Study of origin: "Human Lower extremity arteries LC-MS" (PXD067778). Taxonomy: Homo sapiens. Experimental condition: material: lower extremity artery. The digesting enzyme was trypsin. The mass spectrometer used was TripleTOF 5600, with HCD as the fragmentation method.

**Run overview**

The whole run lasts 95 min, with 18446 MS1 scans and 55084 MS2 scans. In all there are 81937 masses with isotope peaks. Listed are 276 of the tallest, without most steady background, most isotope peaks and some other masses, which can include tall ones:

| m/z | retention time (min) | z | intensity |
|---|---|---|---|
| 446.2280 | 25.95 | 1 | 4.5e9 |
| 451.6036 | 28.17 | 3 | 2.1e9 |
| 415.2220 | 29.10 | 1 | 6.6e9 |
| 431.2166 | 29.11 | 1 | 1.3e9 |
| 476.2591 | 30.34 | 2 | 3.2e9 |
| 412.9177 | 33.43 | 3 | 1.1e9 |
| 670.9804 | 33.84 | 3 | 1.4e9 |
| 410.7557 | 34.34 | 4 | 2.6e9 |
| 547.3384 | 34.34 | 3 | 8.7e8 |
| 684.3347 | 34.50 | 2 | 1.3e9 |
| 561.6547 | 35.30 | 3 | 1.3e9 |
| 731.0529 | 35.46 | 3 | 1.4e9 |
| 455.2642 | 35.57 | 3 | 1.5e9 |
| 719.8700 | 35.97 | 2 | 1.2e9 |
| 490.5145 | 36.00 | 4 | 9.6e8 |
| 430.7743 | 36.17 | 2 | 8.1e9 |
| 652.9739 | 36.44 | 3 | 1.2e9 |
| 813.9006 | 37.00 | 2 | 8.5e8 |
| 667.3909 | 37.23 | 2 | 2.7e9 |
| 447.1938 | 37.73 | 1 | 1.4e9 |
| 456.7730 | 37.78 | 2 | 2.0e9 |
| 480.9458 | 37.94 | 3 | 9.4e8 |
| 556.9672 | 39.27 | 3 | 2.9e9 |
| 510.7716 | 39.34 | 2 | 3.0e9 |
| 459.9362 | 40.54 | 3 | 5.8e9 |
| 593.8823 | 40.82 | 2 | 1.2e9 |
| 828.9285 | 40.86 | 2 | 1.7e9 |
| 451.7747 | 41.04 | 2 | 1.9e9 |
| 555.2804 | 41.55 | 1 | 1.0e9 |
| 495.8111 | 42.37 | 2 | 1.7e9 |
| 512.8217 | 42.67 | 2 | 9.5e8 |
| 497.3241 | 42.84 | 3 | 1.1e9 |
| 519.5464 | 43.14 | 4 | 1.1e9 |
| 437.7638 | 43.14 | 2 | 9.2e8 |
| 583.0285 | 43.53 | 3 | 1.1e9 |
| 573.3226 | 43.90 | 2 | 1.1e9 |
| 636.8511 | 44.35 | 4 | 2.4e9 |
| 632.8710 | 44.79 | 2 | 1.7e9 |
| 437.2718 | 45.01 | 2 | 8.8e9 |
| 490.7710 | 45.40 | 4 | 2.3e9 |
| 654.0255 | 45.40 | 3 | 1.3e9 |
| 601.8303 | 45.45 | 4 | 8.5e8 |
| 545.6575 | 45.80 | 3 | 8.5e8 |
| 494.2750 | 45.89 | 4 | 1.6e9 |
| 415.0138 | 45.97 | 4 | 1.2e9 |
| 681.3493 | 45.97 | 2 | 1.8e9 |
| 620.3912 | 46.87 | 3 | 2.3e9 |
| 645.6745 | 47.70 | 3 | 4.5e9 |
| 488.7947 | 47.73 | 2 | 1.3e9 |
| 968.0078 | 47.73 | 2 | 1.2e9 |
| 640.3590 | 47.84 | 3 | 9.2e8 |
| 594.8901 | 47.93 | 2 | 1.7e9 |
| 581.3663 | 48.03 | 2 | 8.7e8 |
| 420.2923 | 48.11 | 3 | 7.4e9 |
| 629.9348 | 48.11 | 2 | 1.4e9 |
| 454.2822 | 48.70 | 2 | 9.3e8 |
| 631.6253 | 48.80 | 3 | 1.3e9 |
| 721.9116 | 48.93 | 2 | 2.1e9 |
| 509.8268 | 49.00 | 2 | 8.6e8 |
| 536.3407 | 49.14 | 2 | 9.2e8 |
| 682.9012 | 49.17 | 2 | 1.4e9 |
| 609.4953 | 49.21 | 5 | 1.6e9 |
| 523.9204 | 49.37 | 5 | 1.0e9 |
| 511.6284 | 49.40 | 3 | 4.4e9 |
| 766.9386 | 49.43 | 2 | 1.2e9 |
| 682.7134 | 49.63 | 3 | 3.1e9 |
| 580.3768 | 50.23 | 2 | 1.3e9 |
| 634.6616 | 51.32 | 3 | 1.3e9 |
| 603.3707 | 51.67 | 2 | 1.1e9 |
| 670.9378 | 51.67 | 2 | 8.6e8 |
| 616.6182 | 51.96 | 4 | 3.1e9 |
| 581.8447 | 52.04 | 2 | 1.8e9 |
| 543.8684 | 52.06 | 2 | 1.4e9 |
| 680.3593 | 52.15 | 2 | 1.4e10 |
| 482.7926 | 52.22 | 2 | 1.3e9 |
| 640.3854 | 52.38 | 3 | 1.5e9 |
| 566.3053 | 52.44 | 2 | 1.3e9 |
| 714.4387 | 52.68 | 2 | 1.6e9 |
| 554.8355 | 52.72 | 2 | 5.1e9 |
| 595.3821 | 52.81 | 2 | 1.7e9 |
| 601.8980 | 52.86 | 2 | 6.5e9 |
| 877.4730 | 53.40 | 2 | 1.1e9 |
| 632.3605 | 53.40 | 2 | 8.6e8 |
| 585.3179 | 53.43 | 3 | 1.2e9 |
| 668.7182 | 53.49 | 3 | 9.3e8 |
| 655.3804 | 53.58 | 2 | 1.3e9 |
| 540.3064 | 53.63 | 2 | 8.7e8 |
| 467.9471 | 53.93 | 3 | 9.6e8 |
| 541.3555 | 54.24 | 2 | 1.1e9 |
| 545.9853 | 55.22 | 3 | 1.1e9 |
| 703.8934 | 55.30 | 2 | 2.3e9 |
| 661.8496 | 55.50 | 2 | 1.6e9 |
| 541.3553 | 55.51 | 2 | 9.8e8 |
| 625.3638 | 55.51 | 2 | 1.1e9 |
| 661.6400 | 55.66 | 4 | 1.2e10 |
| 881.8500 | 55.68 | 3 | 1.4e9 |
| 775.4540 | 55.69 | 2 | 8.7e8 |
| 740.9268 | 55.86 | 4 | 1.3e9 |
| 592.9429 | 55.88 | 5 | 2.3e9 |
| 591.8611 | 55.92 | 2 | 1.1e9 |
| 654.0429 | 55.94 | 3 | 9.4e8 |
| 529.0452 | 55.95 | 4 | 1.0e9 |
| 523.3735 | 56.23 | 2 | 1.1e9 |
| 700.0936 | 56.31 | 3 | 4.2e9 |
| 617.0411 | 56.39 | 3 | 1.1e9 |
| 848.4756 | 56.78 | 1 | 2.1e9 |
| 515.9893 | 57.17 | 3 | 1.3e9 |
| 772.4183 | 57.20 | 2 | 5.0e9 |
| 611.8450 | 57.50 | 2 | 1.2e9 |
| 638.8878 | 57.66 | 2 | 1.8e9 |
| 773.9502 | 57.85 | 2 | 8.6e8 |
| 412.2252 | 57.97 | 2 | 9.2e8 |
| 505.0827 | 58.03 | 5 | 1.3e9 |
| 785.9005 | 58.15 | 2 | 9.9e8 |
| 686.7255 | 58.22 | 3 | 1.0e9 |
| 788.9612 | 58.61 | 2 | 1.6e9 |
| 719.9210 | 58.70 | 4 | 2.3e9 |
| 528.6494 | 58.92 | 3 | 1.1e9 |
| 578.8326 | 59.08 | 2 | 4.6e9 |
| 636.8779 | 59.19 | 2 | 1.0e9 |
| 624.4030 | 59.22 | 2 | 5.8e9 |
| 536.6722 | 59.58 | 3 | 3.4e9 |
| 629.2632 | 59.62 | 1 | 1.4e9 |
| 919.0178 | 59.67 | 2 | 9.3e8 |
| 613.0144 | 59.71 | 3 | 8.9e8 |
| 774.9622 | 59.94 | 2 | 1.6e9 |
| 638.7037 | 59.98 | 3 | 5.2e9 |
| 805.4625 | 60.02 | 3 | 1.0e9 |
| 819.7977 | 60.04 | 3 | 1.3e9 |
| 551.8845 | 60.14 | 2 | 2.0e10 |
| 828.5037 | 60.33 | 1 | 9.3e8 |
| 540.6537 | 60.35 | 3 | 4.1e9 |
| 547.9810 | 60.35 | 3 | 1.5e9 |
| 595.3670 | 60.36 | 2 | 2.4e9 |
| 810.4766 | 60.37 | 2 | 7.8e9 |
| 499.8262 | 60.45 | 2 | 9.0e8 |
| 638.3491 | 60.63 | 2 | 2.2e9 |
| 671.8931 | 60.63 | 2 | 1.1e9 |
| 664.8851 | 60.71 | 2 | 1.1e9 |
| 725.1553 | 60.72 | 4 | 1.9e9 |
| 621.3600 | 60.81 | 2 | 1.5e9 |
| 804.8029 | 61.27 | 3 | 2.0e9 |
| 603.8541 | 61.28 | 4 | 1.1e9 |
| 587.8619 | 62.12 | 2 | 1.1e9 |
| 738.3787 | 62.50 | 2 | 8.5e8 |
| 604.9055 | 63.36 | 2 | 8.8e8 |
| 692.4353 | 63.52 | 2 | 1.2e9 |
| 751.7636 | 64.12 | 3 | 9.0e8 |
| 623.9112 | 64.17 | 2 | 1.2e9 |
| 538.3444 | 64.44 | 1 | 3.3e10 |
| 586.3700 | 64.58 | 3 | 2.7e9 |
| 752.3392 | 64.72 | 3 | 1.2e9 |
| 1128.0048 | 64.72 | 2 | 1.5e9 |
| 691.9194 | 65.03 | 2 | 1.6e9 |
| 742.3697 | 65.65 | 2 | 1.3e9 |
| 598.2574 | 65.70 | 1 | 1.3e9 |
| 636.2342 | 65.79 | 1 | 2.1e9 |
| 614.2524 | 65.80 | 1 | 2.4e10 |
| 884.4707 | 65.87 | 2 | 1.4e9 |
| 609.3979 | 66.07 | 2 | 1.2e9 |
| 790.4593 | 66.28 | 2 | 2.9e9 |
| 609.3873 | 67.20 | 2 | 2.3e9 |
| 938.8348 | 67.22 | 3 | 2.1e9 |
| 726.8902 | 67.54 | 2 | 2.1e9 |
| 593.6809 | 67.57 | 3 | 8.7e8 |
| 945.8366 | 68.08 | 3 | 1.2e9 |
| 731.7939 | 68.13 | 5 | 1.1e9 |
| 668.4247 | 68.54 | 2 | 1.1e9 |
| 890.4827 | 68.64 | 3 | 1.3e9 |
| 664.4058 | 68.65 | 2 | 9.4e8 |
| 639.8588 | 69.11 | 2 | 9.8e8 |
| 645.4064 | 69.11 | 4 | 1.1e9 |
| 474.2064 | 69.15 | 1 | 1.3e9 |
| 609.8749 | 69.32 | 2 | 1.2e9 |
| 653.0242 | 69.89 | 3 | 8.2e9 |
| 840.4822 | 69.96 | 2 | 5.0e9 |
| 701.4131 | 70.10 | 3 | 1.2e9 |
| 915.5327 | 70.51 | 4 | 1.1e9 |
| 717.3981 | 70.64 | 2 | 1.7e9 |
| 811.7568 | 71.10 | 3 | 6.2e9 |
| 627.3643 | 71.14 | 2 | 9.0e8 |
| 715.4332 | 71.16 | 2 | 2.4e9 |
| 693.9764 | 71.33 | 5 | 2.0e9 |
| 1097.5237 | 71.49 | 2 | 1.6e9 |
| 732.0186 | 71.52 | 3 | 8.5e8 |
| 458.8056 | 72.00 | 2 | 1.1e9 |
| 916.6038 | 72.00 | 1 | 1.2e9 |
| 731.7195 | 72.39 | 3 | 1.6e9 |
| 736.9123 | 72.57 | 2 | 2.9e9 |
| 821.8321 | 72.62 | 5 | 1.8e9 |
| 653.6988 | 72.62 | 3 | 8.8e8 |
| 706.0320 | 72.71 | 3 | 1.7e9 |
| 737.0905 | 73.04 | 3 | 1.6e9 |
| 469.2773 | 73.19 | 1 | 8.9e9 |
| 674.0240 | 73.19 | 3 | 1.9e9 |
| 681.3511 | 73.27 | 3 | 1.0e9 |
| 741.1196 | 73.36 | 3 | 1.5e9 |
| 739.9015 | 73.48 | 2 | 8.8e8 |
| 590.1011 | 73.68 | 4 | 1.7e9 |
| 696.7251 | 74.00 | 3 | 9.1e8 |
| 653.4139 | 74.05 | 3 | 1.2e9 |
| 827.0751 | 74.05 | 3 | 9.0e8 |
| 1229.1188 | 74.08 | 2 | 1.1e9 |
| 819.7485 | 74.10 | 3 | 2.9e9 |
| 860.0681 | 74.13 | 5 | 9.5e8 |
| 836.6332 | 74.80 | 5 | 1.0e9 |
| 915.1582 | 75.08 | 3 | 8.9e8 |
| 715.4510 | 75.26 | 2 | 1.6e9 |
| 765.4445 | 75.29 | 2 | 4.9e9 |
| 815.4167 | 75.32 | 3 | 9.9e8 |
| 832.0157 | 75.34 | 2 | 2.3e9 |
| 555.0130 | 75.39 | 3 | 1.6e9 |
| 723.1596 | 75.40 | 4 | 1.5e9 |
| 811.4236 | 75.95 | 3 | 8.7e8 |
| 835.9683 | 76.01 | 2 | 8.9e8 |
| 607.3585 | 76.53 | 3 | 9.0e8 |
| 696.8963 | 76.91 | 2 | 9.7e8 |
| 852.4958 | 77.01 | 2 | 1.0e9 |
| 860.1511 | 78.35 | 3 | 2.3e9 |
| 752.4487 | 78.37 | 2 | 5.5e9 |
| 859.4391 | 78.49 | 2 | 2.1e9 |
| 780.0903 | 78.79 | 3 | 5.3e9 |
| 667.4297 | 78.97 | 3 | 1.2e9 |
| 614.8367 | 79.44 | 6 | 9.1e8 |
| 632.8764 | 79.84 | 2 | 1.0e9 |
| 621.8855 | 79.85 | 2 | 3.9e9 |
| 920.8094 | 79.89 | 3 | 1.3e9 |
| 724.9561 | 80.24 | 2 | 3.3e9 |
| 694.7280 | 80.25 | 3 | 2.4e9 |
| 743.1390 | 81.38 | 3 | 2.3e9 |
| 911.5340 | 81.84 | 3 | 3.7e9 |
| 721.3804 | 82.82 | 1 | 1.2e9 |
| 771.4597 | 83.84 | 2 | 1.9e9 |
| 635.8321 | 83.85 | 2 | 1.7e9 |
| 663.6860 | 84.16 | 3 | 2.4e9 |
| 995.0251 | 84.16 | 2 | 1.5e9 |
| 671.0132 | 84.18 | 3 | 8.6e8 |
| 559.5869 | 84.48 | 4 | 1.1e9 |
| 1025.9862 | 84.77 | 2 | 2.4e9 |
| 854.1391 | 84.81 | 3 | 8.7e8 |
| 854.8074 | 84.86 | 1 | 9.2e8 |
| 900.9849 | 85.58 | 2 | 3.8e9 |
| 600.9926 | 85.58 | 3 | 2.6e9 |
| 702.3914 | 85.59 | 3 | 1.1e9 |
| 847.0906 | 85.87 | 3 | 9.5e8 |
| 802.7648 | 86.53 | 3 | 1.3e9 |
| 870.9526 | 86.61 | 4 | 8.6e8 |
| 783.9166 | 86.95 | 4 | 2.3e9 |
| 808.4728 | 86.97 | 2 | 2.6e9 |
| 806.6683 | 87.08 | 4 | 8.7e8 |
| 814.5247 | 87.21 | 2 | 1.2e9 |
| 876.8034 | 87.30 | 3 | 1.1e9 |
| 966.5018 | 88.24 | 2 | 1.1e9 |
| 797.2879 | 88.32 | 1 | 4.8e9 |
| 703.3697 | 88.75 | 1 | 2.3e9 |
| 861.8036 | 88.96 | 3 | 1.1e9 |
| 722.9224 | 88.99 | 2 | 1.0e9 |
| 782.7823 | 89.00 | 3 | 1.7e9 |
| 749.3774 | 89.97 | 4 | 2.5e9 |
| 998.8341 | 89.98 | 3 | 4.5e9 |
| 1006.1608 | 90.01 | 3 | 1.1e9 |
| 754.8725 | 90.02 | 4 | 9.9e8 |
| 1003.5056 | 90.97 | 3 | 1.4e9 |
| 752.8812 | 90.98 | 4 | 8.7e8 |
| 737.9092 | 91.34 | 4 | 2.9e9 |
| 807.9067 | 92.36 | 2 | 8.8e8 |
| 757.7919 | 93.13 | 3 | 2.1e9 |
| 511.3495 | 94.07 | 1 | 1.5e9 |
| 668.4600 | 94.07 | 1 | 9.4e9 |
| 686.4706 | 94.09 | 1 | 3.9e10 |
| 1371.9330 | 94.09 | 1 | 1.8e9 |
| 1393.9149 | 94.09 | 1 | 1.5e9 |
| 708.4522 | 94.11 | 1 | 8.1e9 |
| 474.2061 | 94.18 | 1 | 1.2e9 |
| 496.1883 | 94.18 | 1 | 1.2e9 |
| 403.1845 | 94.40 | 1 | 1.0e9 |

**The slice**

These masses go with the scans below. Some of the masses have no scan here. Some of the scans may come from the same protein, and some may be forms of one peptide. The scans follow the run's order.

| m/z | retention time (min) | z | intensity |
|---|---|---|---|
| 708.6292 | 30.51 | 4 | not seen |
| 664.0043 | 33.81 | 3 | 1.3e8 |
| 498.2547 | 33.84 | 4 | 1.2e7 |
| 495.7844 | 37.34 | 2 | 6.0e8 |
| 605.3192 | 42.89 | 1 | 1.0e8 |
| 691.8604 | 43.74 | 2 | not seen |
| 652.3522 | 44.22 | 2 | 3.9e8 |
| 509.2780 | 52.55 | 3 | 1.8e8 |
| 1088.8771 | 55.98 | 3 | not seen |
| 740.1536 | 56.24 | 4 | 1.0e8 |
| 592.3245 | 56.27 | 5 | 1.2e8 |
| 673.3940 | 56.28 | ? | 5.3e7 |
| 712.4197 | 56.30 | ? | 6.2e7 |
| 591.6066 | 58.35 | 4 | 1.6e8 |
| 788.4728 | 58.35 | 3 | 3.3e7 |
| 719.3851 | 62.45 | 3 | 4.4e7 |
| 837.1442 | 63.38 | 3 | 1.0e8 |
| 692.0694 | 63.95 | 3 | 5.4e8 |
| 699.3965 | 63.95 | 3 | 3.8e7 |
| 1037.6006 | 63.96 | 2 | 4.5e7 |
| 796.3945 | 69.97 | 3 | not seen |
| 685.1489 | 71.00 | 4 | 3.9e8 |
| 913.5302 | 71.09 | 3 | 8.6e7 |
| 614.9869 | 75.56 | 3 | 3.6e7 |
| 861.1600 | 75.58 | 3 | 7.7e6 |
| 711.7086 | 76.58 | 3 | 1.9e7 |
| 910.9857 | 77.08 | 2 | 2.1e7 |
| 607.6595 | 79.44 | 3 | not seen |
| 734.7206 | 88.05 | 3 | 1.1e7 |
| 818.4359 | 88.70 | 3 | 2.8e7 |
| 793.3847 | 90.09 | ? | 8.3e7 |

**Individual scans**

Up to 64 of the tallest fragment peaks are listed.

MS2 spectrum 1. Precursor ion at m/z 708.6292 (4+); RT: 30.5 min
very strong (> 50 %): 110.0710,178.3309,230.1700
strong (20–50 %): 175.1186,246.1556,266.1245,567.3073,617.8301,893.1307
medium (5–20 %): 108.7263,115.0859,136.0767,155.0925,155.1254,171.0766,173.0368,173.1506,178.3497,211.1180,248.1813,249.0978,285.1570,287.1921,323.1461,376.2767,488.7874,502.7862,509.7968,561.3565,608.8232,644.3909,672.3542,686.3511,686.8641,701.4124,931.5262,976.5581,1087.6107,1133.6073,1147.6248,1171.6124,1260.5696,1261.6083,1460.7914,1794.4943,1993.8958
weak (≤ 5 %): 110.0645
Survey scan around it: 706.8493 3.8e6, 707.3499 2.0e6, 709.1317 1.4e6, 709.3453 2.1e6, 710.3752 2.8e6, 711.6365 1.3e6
Proposed sequence: [TMT6plex]-QK[TMT6plex]C[Carbamidomethyl]EETHAELEASQK[TMT6plex]EAR (90%)
Annotation: 110.0710 -> immonium H; 230.1700 -> whole tag; 175.1186 -> y1; 246.1556 -> y2; 617.8301 -> b6 2+; 567.3073 -> b5 2+; 686.3511 -> b7 2+; 608.8232 -> b6-H2O 2+; 1460.7914 -> y11; 1147.6248 -> y8; 502.7862 -> b4 2+; 686.8641 -> y10-NH3 2+; 1133.6073 -> b5; 509.7968 -> y7 2+; 644.3909 -> int ASQK[TMT6plex]

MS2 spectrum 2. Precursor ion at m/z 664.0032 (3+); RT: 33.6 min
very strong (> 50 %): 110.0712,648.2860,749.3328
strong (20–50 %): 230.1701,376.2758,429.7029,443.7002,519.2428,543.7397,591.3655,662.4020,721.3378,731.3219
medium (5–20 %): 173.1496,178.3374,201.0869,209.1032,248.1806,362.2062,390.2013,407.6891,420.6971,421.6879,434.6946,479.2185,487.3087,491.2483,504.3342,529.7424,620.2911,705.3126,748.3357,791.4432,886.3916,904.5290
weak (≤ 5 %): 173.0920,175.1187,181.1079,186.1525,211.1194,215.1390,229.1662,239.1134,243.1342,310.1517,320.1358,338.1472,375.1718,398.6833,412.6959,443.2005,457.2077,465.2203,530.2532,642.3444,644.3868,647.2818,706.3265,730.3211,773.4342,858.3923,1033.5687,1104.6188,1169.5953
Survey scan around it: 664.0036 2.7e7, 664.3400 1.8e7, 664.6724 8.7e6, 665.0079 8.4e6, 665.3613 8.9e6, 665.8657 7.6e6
Proposed sequence: [TMT6plex]-C[Carbamidomethyl]EETHAELEASQK[TMT6plex] (99%)
Annotation: 110.0712 -> immonium H; 749.3328 -> b4; 648.2860 -> b3; 443.7002 -> b5 2+; 230.1701 -> whole tag; 731.3219 -> b4-H2O; 662.4020 -> y4; 376.2758 -> y1; 591.3655 -> y3; 543.7397 -> b7 2+; 721.3378 -> a4; 519.2428 -> b2; 479.2185 -> b6 2+; 620.2911 -> a3; 434.6946 -> b5-H2O 2+; 390.2013 -> b1; 791.4432 -> y5; 504.3342 -> y2; 491.2483 -> a2; 209.1032 -> int HA; 886.3916 -> b5; 904.5290 -> y6; 362.2062 -> a1; 201.0869 -> int AE; 487.3087 -> y2-NH3; 858.3923 -> a5; 1033.5687 -> y7; 773.4342 -> y5-H2O; 211.1194 -> int TH-CO; 320.1358 -> int HAE-H2O; 310.1517 -> int THA; 215.1390 -> int EL-CO; 243.1342 -> int EL; 239.1134 -> int TH; 173.0920 -> int AE-CO; 338.1472 -> int HAE; 181.1079 -> int HA-CO; 1104.6188 -> y8; 644.3868 -> y4-H2O

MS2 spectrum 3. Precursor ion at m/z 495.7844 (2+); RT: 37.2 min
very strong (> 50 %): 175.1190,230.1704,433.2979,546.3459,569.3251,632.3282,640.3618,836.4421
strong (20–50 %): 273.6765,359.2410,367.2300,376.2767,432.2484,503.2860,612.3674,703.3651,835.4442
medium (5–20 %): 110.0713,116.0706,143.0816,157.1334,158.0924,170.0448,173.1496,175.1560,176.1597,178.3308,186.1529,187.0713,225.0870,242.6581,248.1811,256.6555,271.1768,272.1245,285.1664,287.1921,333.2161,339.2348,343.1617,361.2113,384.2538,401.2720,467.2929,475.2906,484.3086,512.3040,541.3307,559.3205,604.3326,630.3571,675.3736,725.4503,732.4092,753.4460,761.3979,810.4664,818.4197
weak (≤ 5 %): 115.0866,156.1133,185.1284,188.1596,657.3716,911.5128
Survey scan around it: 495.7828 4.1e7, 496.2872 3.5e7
Proposed sequence: [TMT6plex]-MAAEALR (99%)
Annotation: 230.1704 -> whole tag; 632.3282 -> b4; 175.1190 -> y1; 703.3651 -> b5; 503.2860 -> b3; 432.2484 -> b2; 359.2410 -> y3; 158.0924 -> y1-NH3; 361.2113 -> b1; 630.3571 -> y6; 604.3326 -> a4; 271.1768 -> y2-NH3; 333.2161 -> a1; 272.1245 -> int AAE; 675.3736 -> a5; 343.1617 -> int AAEA; 559.3205 -> y5; 475.2906 -> a3

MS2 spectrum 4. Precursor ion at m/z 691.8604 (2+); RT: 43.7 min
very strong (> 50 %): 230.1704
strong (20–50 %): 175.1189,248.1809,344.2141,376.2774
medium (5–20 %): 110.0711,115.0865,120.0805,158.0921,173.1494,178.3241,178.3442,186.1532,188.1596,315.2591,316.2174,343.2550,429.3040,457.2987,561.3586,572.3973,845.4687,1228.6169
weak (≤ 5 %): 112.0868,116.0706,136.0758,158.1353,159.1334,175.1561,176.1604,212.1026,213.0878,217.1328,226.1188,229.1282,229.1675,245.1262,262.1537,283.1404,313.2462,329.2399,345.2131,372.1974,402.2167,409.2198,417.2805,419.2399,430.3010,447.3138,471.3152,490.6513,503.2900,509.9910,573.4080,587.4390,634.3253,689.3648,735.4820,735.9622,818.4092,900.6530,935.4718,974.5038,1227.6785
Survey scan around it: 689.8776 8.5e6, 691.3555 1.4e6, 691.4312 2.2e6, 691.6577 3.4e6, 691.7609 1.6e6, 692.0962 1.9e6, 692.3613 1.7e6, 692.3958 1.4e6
Proposed sequence: [TMT6plex]-LQTESGEFSR (99%)
Annotation: 230.1704 -> whole tag; 175.1189 -> y1; 120.0805 -> immonium F; 158.0921 -> y1-NH3; 343.2550 -> b1; 315.2591 -> a1; 845.4687 -> b6; 471.3152 -> b2; 262.1537 -> y2; 409.2198 -> y3; 974.5038 -> b7; 112.0868 -> immonium R-NH3; 245.1262 -> y2-NH3

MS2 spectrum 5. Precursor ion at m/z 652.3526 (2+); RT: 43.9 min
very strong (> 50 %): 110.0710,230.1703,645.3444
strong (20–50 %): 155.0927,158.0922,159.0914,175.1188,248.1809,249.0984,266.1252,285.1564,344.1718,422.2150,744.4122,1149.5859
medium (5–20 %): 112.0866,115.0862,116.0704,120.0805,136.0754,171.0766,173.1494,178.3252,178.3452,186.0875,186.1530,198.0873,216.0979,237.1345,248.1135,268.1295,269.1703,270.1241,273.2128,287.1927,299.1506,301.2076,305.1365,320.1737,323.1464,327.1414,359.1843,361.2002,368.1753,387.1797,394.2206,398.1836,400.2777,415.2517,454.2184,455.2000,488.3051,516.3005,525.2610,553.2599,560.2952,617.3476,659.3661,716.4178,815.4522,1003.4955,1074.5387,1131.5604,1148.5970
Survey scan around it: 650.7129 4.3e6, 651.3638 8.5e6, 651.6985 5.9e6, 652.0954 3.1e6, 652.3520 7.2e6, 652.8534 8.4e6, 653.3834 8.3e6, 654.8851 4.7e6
Proposed sequence: [TMT6plex]-ANTEVAQWR (99%)
Annotation: 230.1703 -> whole tag; 645.3444 -> b4; 175.1188 -> y1; 159.0914 -> immonium W; 744.4122 -> b5; 344.1718 -> y2-NH3; 158.0922 -> y1-NH3; 659.3661 -> y5; 301.2076 -> b1; 815.4522 -> b6; 516.3005 -> b3; 617.3476 -> a4; 273.2128 -> a1; 415.2517 -> b2; 716.4178 -> a5; 361.2002 -> y2; 488.3051 -> a3; 1003.4955 -> y8; 560.2952 -> y4; 112.0866 -> immonium R-NH3

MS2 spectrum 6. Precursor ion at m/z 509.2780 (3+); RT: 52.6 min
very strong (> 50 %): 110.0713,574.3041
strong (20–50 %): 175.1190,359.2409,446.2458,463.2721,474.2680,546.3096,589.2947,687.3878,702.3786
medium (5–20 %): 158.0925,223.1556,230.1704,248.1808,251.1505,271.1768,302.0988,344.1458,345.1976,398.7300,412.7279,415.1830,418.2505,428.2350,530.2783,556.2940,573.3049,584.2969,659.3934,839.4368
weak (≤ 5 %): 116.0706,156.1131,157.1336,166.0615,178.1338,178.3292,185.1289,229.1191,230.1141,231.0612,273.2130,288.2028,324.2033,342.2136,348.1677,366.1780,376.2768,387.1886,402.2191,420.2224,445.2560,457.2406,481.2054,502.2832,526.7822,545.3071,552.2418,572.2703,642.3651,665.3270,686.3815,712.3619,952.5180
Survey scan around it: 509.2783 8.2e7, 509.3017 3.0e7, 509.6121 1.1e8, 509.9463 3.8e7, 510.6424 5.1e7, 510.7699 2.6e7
Proposed sequence: [TMT6plex]-DTQIHLDDALR (35%); or [TMT6plex]-DTQLHLDDALR (30%); or [TMT6plex]-DTQLHLDDAIR (30%)
Mass alone cannot separate the I and L versions.
Annotation (first sequence): 110.0713 -> immonium H; 574.3041 -> b3; 687.3878 -> b4; 359.2409 -> y3; 702.3786 -> y6; 175.1190 -> y1; 446.2458 -> b2; 546.3096 -> a3; 474.2680 -> y4; 589.2947 -> y5; 659.3934 -> a4; 345.1976 -> b1; 230.1704 -> whole tag; 839.4368 -> y7; 223.1556 -> int IH-CO; 344.1458 -> int LDD; 302.0988 -> int DDA; 418.2505 -> a2; 158.0925 -> y1-NH3; 251.1505 -> int IH; 271.1768 -> y2-NH3; 556.2940 -> b3-H2O; 415.1830 -> int LDDA; 412.7279 -> b5 2+; 428.2350 -> b2-H2O; 584.2969 -> b8 2+; 157.1336 -> int AL-CO; 231.0612 -> int DD; 481.2054 -> int HLDD; 420.2224 -> y7 2+; 342.2136 -> y3-NH3; 572.2703 -> y5-NH3; 457.2406 -> y4-NH3; 526.7822 -> b7 2+; 185.1289 -> int AL; 952.5180 -> y8; 288.2028 -> y2; 366.1780 -> int HLD; 229.1191 -> int LD; 230.1141 -> int TQ

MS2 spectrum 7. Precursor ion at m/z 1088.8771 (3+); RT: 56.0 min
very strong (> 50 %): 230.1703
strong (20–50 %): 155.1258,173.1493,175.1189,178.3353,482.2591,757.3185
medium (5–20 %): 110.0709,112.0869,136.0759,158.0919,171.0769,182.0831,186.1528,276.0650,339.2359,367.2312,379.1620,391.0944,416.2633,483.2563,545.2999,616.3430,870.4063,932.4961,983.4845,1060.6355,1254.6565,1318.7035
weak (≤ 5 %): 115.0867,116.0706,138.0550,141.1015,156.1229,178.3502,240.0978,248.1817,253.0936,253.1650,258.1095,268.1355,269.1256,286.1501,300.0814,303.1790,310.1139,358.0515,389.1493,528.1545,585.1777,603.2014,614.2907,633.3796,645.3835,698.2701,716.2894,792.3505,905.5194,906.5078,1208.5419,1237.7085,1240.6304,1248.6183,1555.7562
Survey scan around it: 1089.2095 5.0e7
Proposed sequence: [TMT6plex]-HDC[Carbamidomethyl]DLLREQYEEEQESK[TMT6plex]AELQR isolated at M+1 (90%); or [TMT6plex]-HDC[Carbamidomethyl]DLLREQYEEEQ[Deamidated]ESK[TMT6plex]AELQR (5%)
Deamidation and a 13C precursor both add about 1 Da.
Annotation (first sequence): 230.1703 -> whole tag; 757.3185 -> b4; 175.1189 -> y1; 482.2591 -> b2; 379.1620 -> b4 2+; 416.2633 -> y3; 870.4063 -> b5; 367.2312 -> b1; 339.2359 -> a1; 391.0944 -> int DC[Carbamidomethyl]D; 110.0709 -> immonium H; 158.0919 -> y1-NH3; 616.3430 -> y5; 136.0759 -> immonium Y; 1060.6355 -> y7; 112.0869 -> immonium R-NH3; 983.4845 -> b6; 389.1493 -> int C[Carbamidomethyl]DL; 286.1501 -> y2-NH3; 645.3835 -> int ESK[TMT6plex]A; 303.1790 -> y2; 614.2907 -> a3

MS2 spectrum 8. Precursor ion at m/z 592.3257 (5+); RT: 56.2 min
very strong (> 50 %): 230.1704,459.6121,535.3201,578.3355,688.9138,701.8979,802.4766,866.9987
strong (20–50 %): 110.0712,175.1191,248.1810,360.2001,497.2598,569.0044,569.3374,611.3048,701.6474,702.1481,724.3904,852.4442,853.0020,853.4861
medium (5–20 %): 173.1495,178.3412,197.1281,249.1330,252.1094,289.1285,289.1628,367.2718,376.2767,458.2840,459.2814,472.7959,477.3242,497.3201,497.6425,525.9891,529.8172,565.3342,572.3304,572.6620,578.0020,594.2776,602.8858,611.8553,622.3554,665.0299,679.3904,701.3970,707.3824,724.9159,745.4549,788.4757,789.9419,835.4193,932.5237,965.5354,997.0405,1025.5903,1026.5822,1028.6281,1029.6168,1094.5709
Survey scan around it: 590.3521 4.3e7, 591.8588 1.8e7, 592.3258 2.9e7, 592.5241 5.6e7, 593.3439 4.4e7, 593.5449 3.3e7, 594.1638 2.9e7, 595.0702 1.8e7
Proposed sequence: [TMT6plex]-K[TMT6plex]K[TMT6plex]MEGDLNEMEIQLNHANR (99%)
Annotation: 459.6121 -> b6 3+; 535.3201 -> b8 3+; 578.3355 -> b9 3+; 230.1704 -> whole tag; 688.9138 -> b6 2+; 866.9987 -> b9 2+; 802.4766 -> b8 2+; 724.3904 -> y6; 611.3048 -> y5; 852.4442 -> y7; 360.2001 -> y3; 110.0712 -> immonium H; 175.1191 -> y1; 497.2598 -> y4; 997.0405 -> b11 2+; 835.4193 -> y7-NH3; 745.4549 -> b7 2+; 932.5237 -> b10 2+; 594.2776 -> y5-NH3; 249.1330 -> y4 2+; 289.1628 -> y2; 252.1094 -> int NH; 602.8858 -> b4 2+; 1094.5709 -> y9; 665.0299 -> b11 3+; 965.5354 -> y8

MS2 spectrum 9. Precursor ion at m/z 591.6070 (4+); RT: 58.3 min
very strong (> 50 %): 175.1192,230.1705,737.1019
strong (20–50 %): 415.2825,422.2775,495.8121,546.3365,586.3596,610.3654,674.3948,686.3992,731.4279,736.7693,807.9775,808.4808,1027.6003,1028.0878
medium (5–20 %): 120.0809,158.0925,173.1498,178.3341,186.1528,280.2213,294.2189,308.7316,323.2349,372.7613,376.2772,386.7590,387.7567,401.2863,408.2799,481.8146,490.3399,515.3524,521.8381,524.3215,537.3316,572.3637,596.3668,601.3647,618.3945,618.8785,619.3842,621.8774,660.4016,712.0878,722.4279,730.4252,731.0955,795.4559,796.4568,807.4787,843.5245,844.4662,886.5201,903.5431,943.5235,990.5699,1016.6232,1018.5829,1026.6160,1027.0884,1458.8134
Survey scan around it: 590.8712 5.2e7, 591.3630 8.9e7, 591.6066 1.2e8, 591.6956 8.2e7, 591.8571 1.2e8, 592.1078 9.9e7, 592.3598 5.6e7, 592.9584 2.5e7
Proposed sequence: [TMT6plex]-GK[TMT6plex]QAFTQQIEELK[TMT6plex]R (99%)
Annotation: 230.1705 -> whole tag; 175.1192 -> y1; 495.8121 -> b5 2+; 422.2775 -> b4 2+; 674.3948 -> b8 2+; 610.3654 -> b7 2+; 546.3365 -> b6 2+; 387.7567 -> y4 2+; 601.3647 -> b7-H2O 2+; 323.2349 -> y3 2+; 386.7590 -> b3 2+; 903.5431 -> y5; 120.0809 -> immonium F; 886.5201 -> y5-NH3; 796.4568 -> y11 2+; 537.3316 -> b6-H2O 2+; 795.4559 -> b10 2+; 722.4279 -> b9-NH3 2+; 515.3524 -> y2-NH3; 158.0925 -> y1-NH3

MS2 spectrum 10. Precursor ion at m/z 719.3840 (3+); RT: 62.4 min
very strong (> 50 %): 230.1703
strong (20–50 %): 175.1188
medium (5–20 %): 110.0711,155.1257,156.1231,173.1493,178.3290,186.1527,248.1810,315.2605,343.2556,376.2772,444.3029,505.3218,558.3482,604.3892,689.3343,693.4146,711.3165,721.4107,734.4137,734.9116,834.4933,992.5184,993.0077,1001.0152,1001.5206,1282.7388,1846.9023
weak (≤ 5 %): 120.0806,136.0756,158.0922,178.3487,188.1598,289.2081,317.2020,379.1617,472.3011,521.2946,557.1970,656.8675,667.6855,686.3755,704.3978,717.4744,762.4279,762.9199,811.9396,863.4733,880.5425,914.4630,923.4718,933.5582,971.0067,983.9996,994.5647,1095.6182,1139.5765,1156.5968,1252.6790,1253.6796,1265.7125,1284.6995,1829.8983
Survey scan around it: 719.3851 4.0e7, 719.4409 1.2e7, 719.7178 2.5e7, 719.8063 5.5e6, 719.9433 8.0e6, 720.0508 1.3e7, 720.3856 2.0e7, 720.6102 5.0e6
Proposed sequence: [TMT6plex]-SQEDLK[TMT6plex]EQLAMVER with a sodium ion in place of a proton (+21.982 Da) (unlocalised) (40%); or anything else (60%)
Annotation: 230.1703 -> whole tag; 175.1188 -> y1; 689.3343 -> b4; 734.9116 -> y10 2+ M+1; 734.4137 -> y10 2+; 811.9396 -> b10 2+; 158.0922 -> y1-NH3; 317.2020 -> b1; 289.2081 -> a1

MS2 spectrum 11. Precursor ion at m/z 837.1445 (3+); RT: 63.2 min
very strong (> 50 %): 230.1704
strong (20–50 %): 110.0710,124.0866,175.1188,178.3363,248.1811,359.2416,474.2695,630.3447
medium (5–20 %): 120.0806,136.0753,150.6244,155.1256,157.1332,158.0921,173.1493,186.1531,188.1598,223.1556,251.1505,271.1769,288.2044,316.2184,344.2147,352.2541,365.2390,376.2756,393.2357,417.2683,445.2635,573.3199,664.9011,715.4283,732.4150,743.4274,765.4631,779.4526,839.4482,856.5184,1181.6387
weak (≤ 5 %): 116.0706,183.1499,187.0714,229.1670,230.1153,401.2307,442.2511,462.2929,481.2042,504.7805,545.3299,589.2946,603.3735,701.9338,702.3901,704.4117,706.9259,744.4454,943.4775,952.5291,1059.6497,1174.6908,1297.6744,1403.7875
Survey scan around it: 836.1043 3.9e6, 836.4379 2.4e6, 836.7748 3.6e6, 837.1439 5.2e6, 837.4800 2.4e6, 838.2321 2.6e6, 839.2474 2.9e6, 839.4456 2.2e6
Proposed sequence: [TMT6plex]-NTQGILK[TMT6plex]DTQIHLDDALR (50%); or [TMT6plex]-NTQGILK[TMT6plex]DTQLHLDDAIR (50%)
Mass alone cannot separate the I and L versions.
Annotation (first sequence): 230.1704 -> whole tag; 175.1188 -> y1; 359.2416 -> y3; 110.0710 -> immonium H; 474.2695 -> y4; 630.3447 -> b4; 344.2147 -> b1; 251.1505 -> int IH; 1181.6387 -> y10; 715.4283 -> b9 2+; 158.0921 -> y1-NH3; 779.4526 -> b10 2+; 839.4482 -> y7; 664.9011 -> b8 2+; 743.4274 -> b5; 288.2044 -> y2; 445.2635 -> b2; 223.1556 -> int IH-CO; 573.3199 -> b3; 316.2184 -> a1; 271.1769 -> y2-NH3; 856.5184 -> b6; 417.2683 -> a2; 702.3901 -> y6; 589.2946 -> y5; 481.2042 -> int HLDD; 545.3299 -> a3; 952.5291 -> y8; 187.0714 -> int DA; 230.1153 -> int TQ; 706.9259 -> b9-NH3 2+

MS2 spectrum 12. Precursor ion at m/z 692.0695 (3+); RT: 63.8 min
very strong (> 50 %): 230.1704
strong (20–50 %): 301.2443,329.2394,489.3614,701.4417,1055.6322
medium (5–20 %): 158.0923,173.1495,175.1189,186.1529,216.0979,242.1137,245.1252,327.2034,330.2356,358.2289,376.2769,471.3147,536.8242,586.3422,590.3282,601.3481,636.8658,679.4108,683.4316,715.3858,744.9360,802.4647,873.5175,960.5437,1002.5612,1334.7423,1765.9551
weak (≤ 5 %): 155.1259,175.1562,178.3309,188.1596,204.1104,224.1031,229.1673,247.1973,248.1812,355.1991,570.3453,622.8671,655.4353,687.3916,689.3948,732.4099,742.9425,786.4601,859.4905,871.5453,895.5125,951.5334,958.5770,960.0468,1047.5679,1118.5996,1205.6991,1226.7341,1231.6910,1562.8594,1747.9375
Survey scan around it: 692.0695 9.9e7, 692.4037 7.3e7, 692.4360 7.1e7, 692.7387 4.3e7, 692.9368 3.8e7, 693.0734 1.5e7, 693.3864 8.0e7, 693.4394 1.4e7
Proposed sequence: [TMT6plex]-QLDEK[TMT6plex]EALVSQLSR (99%)
Annotation: 230.1704 -> whole tag; 636.8658 -> b7 2+; 586.3422 -> b3; 358.2289 -> b1; 175.1189 -> y1; 601.3481 -> b6 2+; 330.2356 -> a1; 873.5175 -> y8; 744.9360 -> y11 2+; 590.3282 -> y5; 715.3858 -> b4; 158.0923 -> y1-NH3; 471.3147 -> b2; 1002.5612 -> y9; 536.8242 -> b5 2+; 245.1252 -> y2-NH3; 689.3948 -> y6; 742.9425 -> b9 2+; 786.4601 -> b10 2+; 687.3916 -> a4
Probably mixed in: [TMT6plex]-VPSGLPDLK[TMT6plex] [z=2] - 376.2769 -> y1; 489.3614 -> y2; 570.3453 -> b4; 683.4316 -> b5; 701.4417 -> y4; 871.5453 -> y6; 895.5125 -> b7; 958.5770 -> y7; 1055.6322 -> y8

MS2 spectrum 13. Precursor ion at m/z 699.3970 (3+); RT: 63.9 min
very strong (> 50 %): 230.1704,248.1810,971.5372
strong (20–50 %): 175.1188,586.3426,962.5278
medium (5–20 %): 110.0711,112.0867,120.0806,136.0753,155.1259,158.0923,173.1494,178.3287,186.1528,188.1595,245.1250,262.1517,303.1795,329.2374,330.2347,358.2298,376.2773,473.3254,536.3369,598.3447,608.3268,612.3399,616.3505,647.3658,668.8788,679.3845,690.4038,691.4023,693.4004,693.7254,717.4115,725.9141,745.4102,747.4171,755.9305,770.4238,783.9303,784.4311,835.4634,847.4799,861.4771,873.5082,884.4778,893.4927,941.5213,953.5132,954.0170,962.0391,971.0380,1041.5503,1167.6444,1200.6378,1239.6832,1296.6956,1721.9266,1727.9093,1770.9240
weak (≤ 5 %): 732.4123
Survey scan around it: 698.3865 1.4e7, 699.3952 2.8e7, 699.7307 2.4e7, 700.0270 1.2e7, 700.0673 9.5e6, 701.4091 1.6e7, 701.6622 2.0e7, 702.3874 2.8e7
Compared with scan 12, this peptide measures about 21.98 Da heavier. The peaks in common include scan 12's b1, b3, y1 and y8. Shifted by that mass, divided by the ion's charge: scan 12's b6 2+ to 612.3399, y11 2+ to 755.9305.
Proposed sequence: [TMT6plex]-QLDEK[TMT6plex]EALVSQLSR plus a sodium ion in place of a proton (+21.982 Da), site not determined (90%)
Annotation: 230.1704 -> whole tag; 175.1188 -> y1; 586.3426 -> b3; 358.2298 -> b1; 693.7254 -> precursor-NH3 3+; 755.9305 -> y11 2+; 330.2347 -> a1; 693.4004 -> precursor-H2O 3+; 158.0923 -> y1-NH3; 691.4023 -> y10 2+; 873.5082 -> y8; 747.4171 -> y11-NH3 2+; 112.0867 -> immonium R-NH3; 262.1517 -> y2; 1721.9266 -> b11; 861.4771 -> b11 2+; 745.4102 -> b9-NH3 2+; 612.3399 -> b6 2+; 245.1250 -> y2-NH3

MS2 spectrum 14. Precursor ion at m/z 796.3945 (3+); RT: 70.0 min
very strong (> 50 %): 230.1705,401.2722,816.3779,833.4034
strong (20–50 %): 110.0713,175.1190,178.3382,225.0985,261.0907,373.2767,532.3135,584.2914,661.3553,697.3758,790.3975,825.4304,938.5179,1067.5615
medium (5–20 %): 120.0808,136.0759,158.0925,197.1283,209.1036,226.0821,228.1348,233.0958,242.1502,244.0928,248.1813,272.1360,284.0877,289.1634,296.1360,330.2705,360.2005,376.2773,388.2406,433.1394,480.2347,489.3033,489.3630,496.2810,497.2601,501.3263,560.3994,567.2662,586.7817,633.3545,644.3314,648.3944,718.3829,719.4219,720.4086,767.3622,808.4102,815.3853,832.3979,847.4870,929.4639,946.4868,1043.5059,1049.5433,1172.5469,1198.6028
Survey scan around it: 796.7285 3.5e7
Against scan 8, this peptide measures about 570.43 Da lighter. Recurring here: that scan's y1, y2, y3 and y4.
Proposed sequence: [TMT6plex]-KMEGDLNEM[Oxidation]EIQLNHANR (70%); or K[TMT6plex]MEGDLNEM[Oxidation]EIQLNHANR (10%); or anything else (20%)
Positional isomers that this scan does not fully resolve.
Annotation (first sequence): 230.1705 -> whole tag; 175.1190 -> y1; 790.3975 -> b5; 110.0713 -> immonium H; 497.2601 -> y4; 360.2005 -> y3; 272.1360 -> y2-NH3; 480.2347 -> y4-NH3; 289.1634 -> y2; 158.0925 -> y1-NH3; 489.3033 -> b2; 330.2705 -> a1; 832.3979 -> b12 2+

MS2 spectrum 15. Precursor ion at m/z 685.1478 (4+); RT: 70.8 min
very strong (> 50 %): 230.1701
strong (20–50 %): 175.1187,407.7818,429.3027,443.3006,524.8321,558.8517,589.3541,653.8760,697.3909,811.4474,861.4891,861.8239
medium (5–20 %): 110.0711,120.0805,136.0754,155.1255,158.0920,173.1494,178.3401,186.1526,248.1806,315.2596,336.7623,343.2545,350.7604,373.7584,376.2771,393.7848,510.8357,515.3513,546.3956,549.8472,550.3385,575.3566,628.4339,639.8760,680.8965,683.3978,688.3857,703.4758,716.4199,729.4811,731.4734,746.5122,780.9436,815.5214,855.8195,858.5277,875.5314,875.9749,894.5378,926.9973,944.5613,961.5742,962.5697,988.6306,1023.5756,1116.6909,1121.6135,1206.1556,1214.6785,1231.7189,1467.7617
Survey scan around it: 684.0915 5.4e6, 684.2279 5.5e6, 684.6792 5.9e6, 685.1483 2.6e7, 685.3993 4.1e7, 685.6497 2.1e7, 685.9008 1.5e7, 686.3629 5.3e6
Proposed sequence: [TMT6plex]-IK[TMT6plex]NAYEESLDQLETLK[TMT6plex]R (99%)
Annotation: 230.1701 -> whole tag; 558.8517 -> y7 2+; 811.4474 -> b10 2+; 175.1187 -> y1; 653.8760 -> b7 2+; 697.3909 -> b8 2+; 589.3541 -> b6 2+; 443.3006 -> b4 2+; 524.8321 -> b5 2+; 407.7818 -> b3 2+; 136.0754 -> immonium Y; 373.7584 -> y4 2+; 688.3857 -> b8-H2O 2+; 343.2545 -> b1; 550.3385 -> y7-NH3 2+; 315.2596 -> a1; 716.4199 -> y10 2+; 515.3513 -> y2-NH3; 1116.6909 -> y7; 858.5277 -> y5-NH3; 729.4811 -> y4-NH3; 1231.7189 -> y8; 780.9436 -> y11 2+; 988.6306 -> y6; 680.8965 -> precursor-NH3 4+; 746.5122 -> y4; 926.9973 -> y13 2+; 350.7604 -> b2 2+; 158.0920 -> y1-NH3; 549.8472 -> y7-H2O 2+; 628.4339 -> y3-NH3

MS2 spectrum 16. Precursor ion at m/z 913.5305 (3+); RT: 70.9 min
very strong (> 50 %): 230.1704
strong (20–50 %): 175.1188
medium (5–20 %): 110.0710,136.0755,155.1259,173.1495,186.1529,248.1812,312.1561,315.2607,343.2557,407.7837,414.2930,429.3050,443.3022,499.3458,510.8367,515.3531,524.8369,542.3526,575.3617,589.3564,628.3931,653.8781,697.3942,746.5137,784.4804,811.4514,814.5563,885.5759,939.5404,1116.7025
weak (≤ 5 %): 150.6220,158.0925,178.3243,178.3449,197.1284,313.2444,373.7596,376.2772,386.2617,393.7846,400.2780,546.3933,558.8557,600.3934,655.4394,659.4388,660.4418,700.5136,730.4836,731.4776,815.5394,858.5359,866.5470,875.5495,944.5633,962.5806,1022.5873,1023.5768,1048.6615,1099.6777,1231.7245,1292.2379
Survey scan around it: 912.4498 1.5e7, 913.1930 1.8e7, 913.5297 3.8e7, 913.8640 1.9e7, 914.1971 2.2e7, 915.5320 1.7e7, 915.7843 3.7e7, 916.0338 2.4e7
Proposed sequence: [TMT6plex]-IK[TMT6plex]NAYEESLDQLETLK[TMT6plex]R isolated at M+1 (99%)
Annotation: 230.1704 -> whole tag; 175.1188 -> y1; 343.2557 -> b1; 315.2607 -> a1; 653.8781 -> b7 2+; 589.3564 -> b6 2+; 1116.7025 -> y7; 515.3531 -> y2-NH3; 811.4514 -> b10 2+; 443.3022 -> b4 2+; 746.5137 -> y4; 814.5563 -> b3; 407.7837 -> b3 2+; 697.3942 -> b8 2+; 524.8369 -> b5 2+; 136.0755 -> immonium Y; 700.5136 -> b2; 1099.6777 -> y7-NH3; 373.7596 -> y4 2+; 1048.6615 -> b5; 558.8557 -> y7 2+; 158.0925 -> y1-NH3; 875.5495 -> y5; 858.5359 -> y5-NH3; 1231.7245 -> y8

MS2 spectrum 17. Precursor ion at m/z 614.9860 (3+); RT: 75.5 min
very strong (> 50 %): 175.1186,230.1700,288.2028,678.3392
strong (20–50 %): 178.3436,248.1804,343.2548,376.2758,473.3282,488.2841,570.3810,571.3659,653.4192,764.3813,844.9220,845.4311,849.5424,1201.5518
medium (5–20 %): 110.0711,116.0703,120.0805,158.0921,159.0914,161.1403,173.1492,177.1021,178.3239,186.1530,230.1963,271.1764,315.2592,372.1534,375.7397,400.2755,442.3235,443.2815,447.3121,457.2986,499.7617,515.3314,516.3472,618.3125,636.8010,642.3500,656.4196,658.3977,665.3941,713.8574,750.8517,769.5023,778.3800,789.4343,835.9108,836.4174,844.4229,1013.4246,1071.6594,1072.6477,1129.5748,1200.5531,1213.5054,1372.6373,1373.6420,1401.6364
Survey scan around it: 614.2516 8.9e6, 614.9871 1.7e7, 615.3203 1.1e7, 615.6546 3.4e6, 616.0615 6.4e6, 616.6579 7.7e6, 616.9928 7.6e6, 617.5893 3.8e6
Proposed sequence: [TMT6plex]-IVESMQSTLDAEIR with a sodium ion in place of a proton (+21.982 Da) (unlocalised) (90%)
Annotation: 230.1700 -> whole tag; 288.2028 -> y2; 175.1186 -> y1; 488.2841 -> y4; 343.2548 -> b1; 571.3659 -> b3; 315.2592 -> a1; 658.3977 -> b4; 636.8010 -> y11 2+; 271.1764 -> y2-NH3; 158.0921 -> y1-NH3; 442.3235 -> b2; 750.8517 -> y13 2+; 1401.6364 -> y12; 789.4343 -> b5

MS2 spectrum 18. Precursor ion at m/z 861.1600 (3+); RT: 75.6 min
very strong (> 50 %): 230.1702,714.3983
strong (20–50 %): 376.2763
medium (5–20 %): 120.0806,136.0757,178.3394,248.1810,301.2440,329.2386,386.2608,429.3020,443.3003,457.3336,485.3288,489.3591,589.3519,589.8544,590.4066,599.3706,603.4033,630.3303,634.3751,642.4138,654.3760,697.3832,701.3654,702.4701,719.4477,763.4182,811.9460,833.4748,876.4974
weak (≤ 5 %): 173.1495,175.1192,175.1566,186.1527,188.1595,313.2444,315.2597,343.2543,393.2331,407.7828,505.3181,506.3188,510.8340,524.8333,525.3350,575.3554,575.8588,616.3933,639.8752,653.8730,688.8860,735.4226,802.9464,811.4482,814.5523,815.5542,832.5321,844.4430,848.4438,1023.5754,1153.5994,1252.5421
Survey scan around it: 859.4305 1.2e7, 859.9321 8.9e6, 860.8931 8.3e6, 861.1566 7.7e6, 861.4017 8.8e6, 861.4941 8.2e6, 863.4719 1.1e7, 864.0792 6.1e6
Compared with scan 15, this peptide measures about 156.10 Da lighter. Recurring here: scan 15's b1, b3 2+, b4 2+, b5 2+, b6 2+, b7 2+, b8 2+ and b10 2+. Moved by the same mass: that scan's y4 to 590.4066 (y3 here), y6 to 832.5321 (y5 here).
Proposed sequence: [TMT6plex]-IK[TMT6plex]NAYEESLDQLETLK[TMT6plex] (99%)
Annotation: 230.1702 -> whole tag; 376.2763 -> y1; 489.3591 -> y2; 589.8544 -> b6 2+ M+1; 136.0757 -> immonium Y; 697.3832 -> b8 2+; 590.4066 -> y3; 719.4477 -> y4; 589.3519 -> b6 2+; 811.9460 -> b10 2+ M+1; 443.3003 -> b4 2+; 653.8730 -> b7 2+; 525.3350 -> b5 2+ M+1; 524.8333 -> b5 2+; 343.2543 -> b1; 315.2597 -> a1; 814.5523 -> b3; 407.7828 -> b3 2+; 811.4482 -> b10 2+; 832.5321 -> y5

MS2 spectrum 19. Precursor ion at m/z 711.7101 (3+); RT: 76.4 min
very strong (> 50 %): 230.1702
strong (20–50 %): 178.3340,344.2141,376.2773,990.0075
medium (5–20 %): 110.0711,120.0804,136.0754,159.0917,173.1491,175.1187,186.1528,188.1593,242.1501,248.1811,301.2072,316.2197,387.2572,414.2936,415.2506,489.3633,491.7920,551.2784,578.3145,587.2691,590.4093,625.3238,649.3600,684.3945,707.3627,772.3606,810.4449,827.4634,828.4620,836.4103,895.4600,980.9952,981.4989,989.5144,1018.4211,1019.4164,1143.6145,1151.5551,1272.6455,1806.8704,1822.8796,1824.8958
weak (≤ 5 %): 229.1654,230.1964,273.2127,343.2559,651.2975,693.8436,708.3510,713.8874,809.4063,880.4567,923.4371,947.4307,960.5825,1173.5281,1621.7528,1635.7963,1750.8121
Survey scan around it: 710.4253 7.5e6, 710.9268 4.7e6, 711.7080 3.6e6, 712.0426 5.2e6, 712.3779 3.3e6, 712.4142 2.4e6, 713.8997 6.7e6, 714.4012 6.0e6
Compared with scan 18, this peptide measures about 448.35 Da lighter. Shared peaks include that scan's y1, y2 and y3.
Proposed sequence: [TMT6plex]-NAYEESLDQLETLK[TMT6plex], carrying a sodium ion in place of a proton (+21.982 Da) at an undetermined site (90%)
Annotation: 230.1702 -> whole tag; 376.2773 -> y1; 344.2141 -> b1; 136.0754 -> immonium Y; 415.2506 -> b2; 895.4600 -> y13 2+; 707.3627 -> b4; 578.3145 -> b3; 590.4093 -> y3; 387.2572 -> a2; 836.4103 -> b5; 489.3633 -> y2; 649.3600 -> y9 2+; 316.2197 -> a1; 960.5825 -> y6; 713.8874 -> y10 2+; 1173.5281 -> b8; 923.4371 -> b6

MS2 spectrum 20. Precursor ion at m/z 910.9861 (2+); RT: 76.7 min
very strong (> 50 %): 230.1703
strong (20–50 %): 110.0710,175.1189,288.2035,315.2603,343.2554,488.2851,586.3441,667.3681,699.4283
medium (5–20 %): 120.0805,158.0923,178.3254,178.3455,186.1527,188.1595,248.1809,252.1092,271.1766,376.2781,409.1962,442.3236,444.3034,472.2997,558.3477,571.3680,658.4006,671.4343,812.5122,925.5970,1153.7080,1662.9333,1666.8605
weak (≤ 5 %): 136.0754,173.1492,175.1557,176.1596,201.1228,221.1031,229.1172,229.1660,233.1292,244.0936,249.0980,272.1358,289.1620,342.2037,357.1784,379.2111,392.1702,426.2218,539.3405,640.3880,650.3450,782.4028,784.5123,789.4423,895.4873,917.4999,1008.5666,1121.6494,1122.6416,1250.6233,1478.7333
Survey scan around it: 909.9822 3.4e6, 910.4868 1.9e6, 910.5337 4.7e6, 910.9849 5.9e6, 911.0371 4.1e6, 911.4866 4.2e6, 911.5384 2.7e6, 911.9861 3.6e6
Relative to scan 17, this peptide measures about 21.98 Da lighter. Shared peaks include that scan's b1, b2, b3, b4, b5, y1, y2 and y4.
Proposed sequence: [TMT6plex]-IVESMQSTLDAEIR (99%)
Annotation: 230.1703 -> whole tag; 175.1189 -> y1; 343.2554 -> b1; 315.2603 -> a1; 488.2851 -> y4; 288.2035 -> y2; 658.4006 -> b4; 571.3680 -> b3; 442.3236 -> b2; 271.1766 -> y2-NH3; 158.0923 -> y1-NH3; 789.4423 -> b5; 917.4999 -> b6; 1478.7333 -> y13; 640.3880 -> b4-H2O

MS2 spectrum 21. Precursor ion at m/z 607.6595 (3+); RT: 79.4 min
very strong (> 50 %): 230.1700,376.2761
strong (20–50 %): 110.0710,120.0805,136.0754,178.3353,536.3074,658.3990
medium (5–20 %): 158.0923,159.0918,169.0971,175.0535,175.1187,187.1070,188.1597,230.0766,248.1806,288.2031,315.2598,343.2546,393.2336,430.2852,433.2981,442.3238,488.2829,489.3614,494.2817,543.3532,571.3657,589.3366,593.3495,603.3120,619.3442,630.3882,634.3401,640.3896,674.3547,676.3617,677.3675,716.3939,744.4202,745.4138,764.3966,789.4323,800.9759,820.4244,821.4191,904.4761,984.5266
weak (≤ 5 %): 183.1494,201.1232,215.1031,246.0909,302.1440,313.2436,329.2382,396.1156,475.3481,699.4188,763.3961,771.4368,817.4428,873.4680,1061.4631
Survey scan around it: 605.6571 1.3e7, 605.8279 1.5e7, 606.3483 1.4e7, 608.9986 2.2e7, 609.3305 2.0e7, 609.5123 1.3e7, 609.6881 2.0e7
The same neutral mass as scan 20, in a different charge state, but 3 min later. Recurring here: scan 20's b1, b2, b3, b4, b5, y1, y2 and y4.
Proposed sequence: [TMT6plex]-IVESMQSTLDAEIR (98%)
Annotation: 230.1700 -> whole tag; 658.3990 -> b4; 175.1187 -> y1; 571.3657 -> b3; 288.2031 -> y2; 488.2829 -> y4; 343.2546 -> b1; 603.3120 -> y5; 640.3896 -> b4-H2O; 904.4761 -> y8; 716.3939 -> y6; 442.3238 -> b2; 315.2598 -> a1; 789.4323 -> b5; 158.0923 -> y1-NH3; 817.4428 -> y7

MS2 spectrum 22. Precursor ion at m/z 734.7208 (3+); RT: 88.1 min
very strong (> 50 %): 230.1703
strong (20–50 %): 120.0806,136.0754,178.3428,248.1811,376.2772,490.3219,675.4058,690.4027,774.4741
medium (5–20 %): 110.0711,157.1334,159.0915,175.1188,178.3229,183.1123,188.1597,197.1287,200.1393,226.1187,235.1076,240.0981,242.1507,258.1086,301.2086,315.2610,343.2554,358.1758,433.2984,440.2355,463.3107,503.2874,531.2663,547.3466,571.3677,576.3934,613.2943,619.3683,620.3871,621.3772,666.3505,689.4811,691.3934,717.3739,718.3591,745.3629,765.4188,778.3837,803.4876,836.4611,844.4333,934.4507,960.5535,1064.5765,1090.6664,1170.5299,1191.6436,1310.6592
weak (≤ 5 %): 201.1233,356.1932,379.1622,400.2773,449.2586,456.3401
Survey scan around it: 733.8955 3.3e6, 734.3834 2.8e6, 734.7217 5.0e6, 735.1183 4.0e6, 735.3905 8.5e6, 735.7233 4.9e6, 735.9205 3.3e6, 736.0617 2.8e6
Proposed sequence: NLQQEISDLTEQIAEGGK[TMT6plex] (90%)
Annotation: 230.1703 -> whole tag; 376.2772 -> y1; 490.3219 -> y3; 690.4027 -> y5; 619.3683 -> y4; 433.2984 -> y2; 240.0981 -> int AEG-H2O; 200.1393 -> a2; 613.2943 -> b5; 258.1086 -> int AEG; 803.4876 -> y6; 356.1932 -> b3

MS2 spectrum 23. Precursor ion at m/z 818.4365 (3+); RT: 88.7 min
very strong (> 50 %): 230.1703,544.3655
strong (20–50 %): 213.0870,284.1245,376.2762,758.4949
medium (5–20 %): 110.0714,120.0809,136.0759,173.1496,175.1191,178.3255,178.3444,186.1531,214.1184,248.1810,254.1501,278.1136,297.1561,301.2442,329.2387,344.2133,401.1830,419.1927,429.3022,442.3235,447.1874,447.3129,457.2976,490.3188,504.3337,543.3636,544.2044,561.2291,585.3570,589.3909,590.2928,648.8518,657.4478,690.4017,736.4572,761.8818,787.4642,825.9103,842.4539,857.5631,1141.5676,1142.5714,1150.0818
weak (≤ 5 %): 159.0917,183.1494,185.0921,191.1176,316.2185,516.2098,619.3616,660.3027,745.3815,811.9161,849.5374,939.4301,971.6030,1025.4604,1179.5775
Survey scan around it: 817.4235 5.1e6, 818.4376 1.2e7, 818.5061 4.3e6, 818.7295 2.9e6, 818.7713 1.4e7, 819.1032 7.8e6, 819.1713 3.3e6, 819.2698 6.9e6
Relative to scan 22, the neutral mass is about 251.15 Da heavier. Shared peaks include that scan's y1, y3, y4 and y5.
Proposed sequence: [TMT6plex]-NLQQEISDLTEQIAEGGK[TMT6plex], carrying a sodium ion in place of a proton (+21.982 Da) at an undetermined site (90%)
Annotation: 230.1703 -> whole tag; 376.2762 -> y1; 344.2133 -> b1; 690.4017 -> y5; 490.3188 -> y3; 457.2976 -> b2; 585.3570 -> b3; 648.8518 -> y10 2+; 842.4539 -> b5; 429.3022 -> a2; 619.3616 -> y4; 316.2185 -> a1

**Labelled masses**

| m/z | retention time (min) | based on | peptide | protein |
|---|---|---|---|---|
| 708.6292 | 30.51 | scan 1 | [TMT6plex]-QK[TMT6plex]C[Carbamidomethyl]EETHAELEASQK[TMT6plex]EAR | MYH2 |
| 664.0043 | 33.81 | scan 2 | [TMT6plex]-C[Carbamidomethyl]EETHAELEASQK[TMT6plex] | MYH2 (or a close relative) |
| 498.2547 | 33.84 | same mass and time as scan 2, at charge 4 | [TMT6plex]-C[Carbamidomethyl]EETHAELEASQK[TMT6plex] | MYH2 (or a close relative) |
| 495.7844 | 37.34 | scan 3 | [TMT6plex]-MAAEALR | MYH2 (or a close relative) |
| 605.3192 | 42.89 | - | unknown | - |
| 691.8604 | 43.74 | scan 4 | [TMT6plex]-LQTESGEFSR | MYH2 |
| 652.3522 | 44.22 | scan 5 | [TMT6plex]-ANTEVAQWR | MYH2 |
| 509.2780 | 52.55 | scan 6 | [TMT6plex]-DTQIHLDDALR (I or L uncertain) | MYH2 (or a close relative) |
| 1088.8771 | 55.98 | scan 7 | [TMT6plex]-HDC[Carbamidomethyl]DLLREQYEEEQESK[TMT6plex]AELQR isolated at M+1 | MYH2 |
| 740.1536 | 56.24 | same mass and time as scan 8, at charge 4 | [TMT6plex]-K[TMT6plex]K[TMT6plex]MEGDLNEMEIQLNHANR | MYH2 (or a close relative) |
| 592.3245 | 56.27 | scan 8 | [TMT6plex]-K[TMT6plex]K[TMT6plex]MEGDLNEMEIQLNHANR | MYH2 (or a close relative) |
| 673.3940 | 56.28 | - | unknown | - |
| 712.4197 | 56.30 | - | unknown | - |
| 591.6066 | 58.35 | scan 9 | [TMT6plex]-GK[TMT6plex]QAFTQQIEELK[TMT6plex]R | MYH2 (or a close relative) |
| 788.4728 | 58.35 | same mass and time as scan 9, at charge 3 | [TMT6plex]-GK[TMT6plex]QAFTQQIEELK[TMT6plex]R | MYH2 (or a close relative) |
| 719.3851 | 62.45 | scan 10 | [TMT6plex]-SQEDLK[TMT6plex]EQLAMVER, carrying a sodium ion in place of a proton (+21.982 Da) at an undetermined site (only a guess) | MYH2 (or a close relative), if the peptide is right |
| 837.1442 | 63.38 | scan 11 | [TMT6plex]-NTQGILK[TMT6plex]DTQIHLDDALR (I or L uncertain) | MYH2 (or a close relative) |
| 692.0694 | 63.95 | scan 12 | [TMT6plex]-QLDEK[TMT6plex]EALVSQLSR | MYH2 |
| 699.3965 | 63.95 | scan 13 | [TMT6plex]-QLDEK[TMT6plex]EALVSQLSR with a sodium ion in place of a proton (+21.982 Da) (unlocalised) | MYH2 |
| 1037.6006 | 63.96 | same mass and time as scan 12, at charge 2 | [TMT6plex]-QLDEK[TMT6plex]EALVSQLSR | MYH2 |
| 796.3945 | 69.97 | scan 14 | [TMT6plex]-KMEGDLNEM[Oxidation]EIQLNHANR (uncertain) | MYH2 (or a close relative), if the peptide is right |
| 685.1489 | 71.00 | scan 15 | [TMT6plex]-IK[TMT6plex]NAYEESLDQLETLK[TMT6plex]R | MYH2 (or a close relative) |
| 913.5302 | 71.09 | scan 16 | [TMT6plex]-IK[TMT6plex]NAYEESLDQLETLK[TMT6plex]R isolated at M+1 | MYH2 (or a close relative) |
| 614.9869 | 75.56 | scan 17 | [TMT6plex]-IVESMQSTLDAEIR with a sodium ion in place of a proton (+21.982 Da); the site is not settled | MYH2 (or a close relative) |
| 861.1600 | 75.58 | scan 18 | [TMT6plex]-IK[TMT6plex]NAYEESLDQLETLK[TMT6plex] | MYH2 (or a close relative) |
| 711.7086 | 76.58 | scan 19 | [TMT6plex]-NAYEESLDQLETLK[TMT6plex] + a sodium ion in place of a proton (+21.982 Da) (site open) | MYH2 (or a close relative) |
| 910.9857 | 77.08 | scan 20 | [TMT6plex]-IVESMQSTLDAEIR | MYH2 (or a close relative) |
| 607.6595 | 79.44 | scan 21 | [TMT6plex]-IVESMQSTLDAEIR | MYH2 (or a close relative) |
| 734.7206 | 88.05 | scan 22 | NLQQEISDLTEQIAEGGK[TMT6plex] | MYH2 (or a close relative) |
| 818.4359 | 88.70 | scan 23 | [TMT6plex]-NLQQEISDLTEQIAEGGK[TMT6plex] + a sodium ion in place of a proton (+21.982 Da) (site open) | MYH2 (or a close relative) |
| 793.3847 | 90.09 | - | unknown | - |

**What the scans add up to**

- Scans 1, 2, 3, 4, 5, 6, 7, 8, 9, 11, 12, 13, 15, 16, 17, 18, 19, 20, 21, 22 and 23: 16 peptides of Myosin-2 (MYH2, Q9UKX2). These scans cover residues 1286-1323, 1344-1365, 1370-1378, 1464-1481, 1490-1506, 1510-1527, 1599-1612, 1622-1647 and 1651-1668 of its 1941 residues. 11 of the peptides could also come from a close relative. Scans 10 and 14 may belong here too.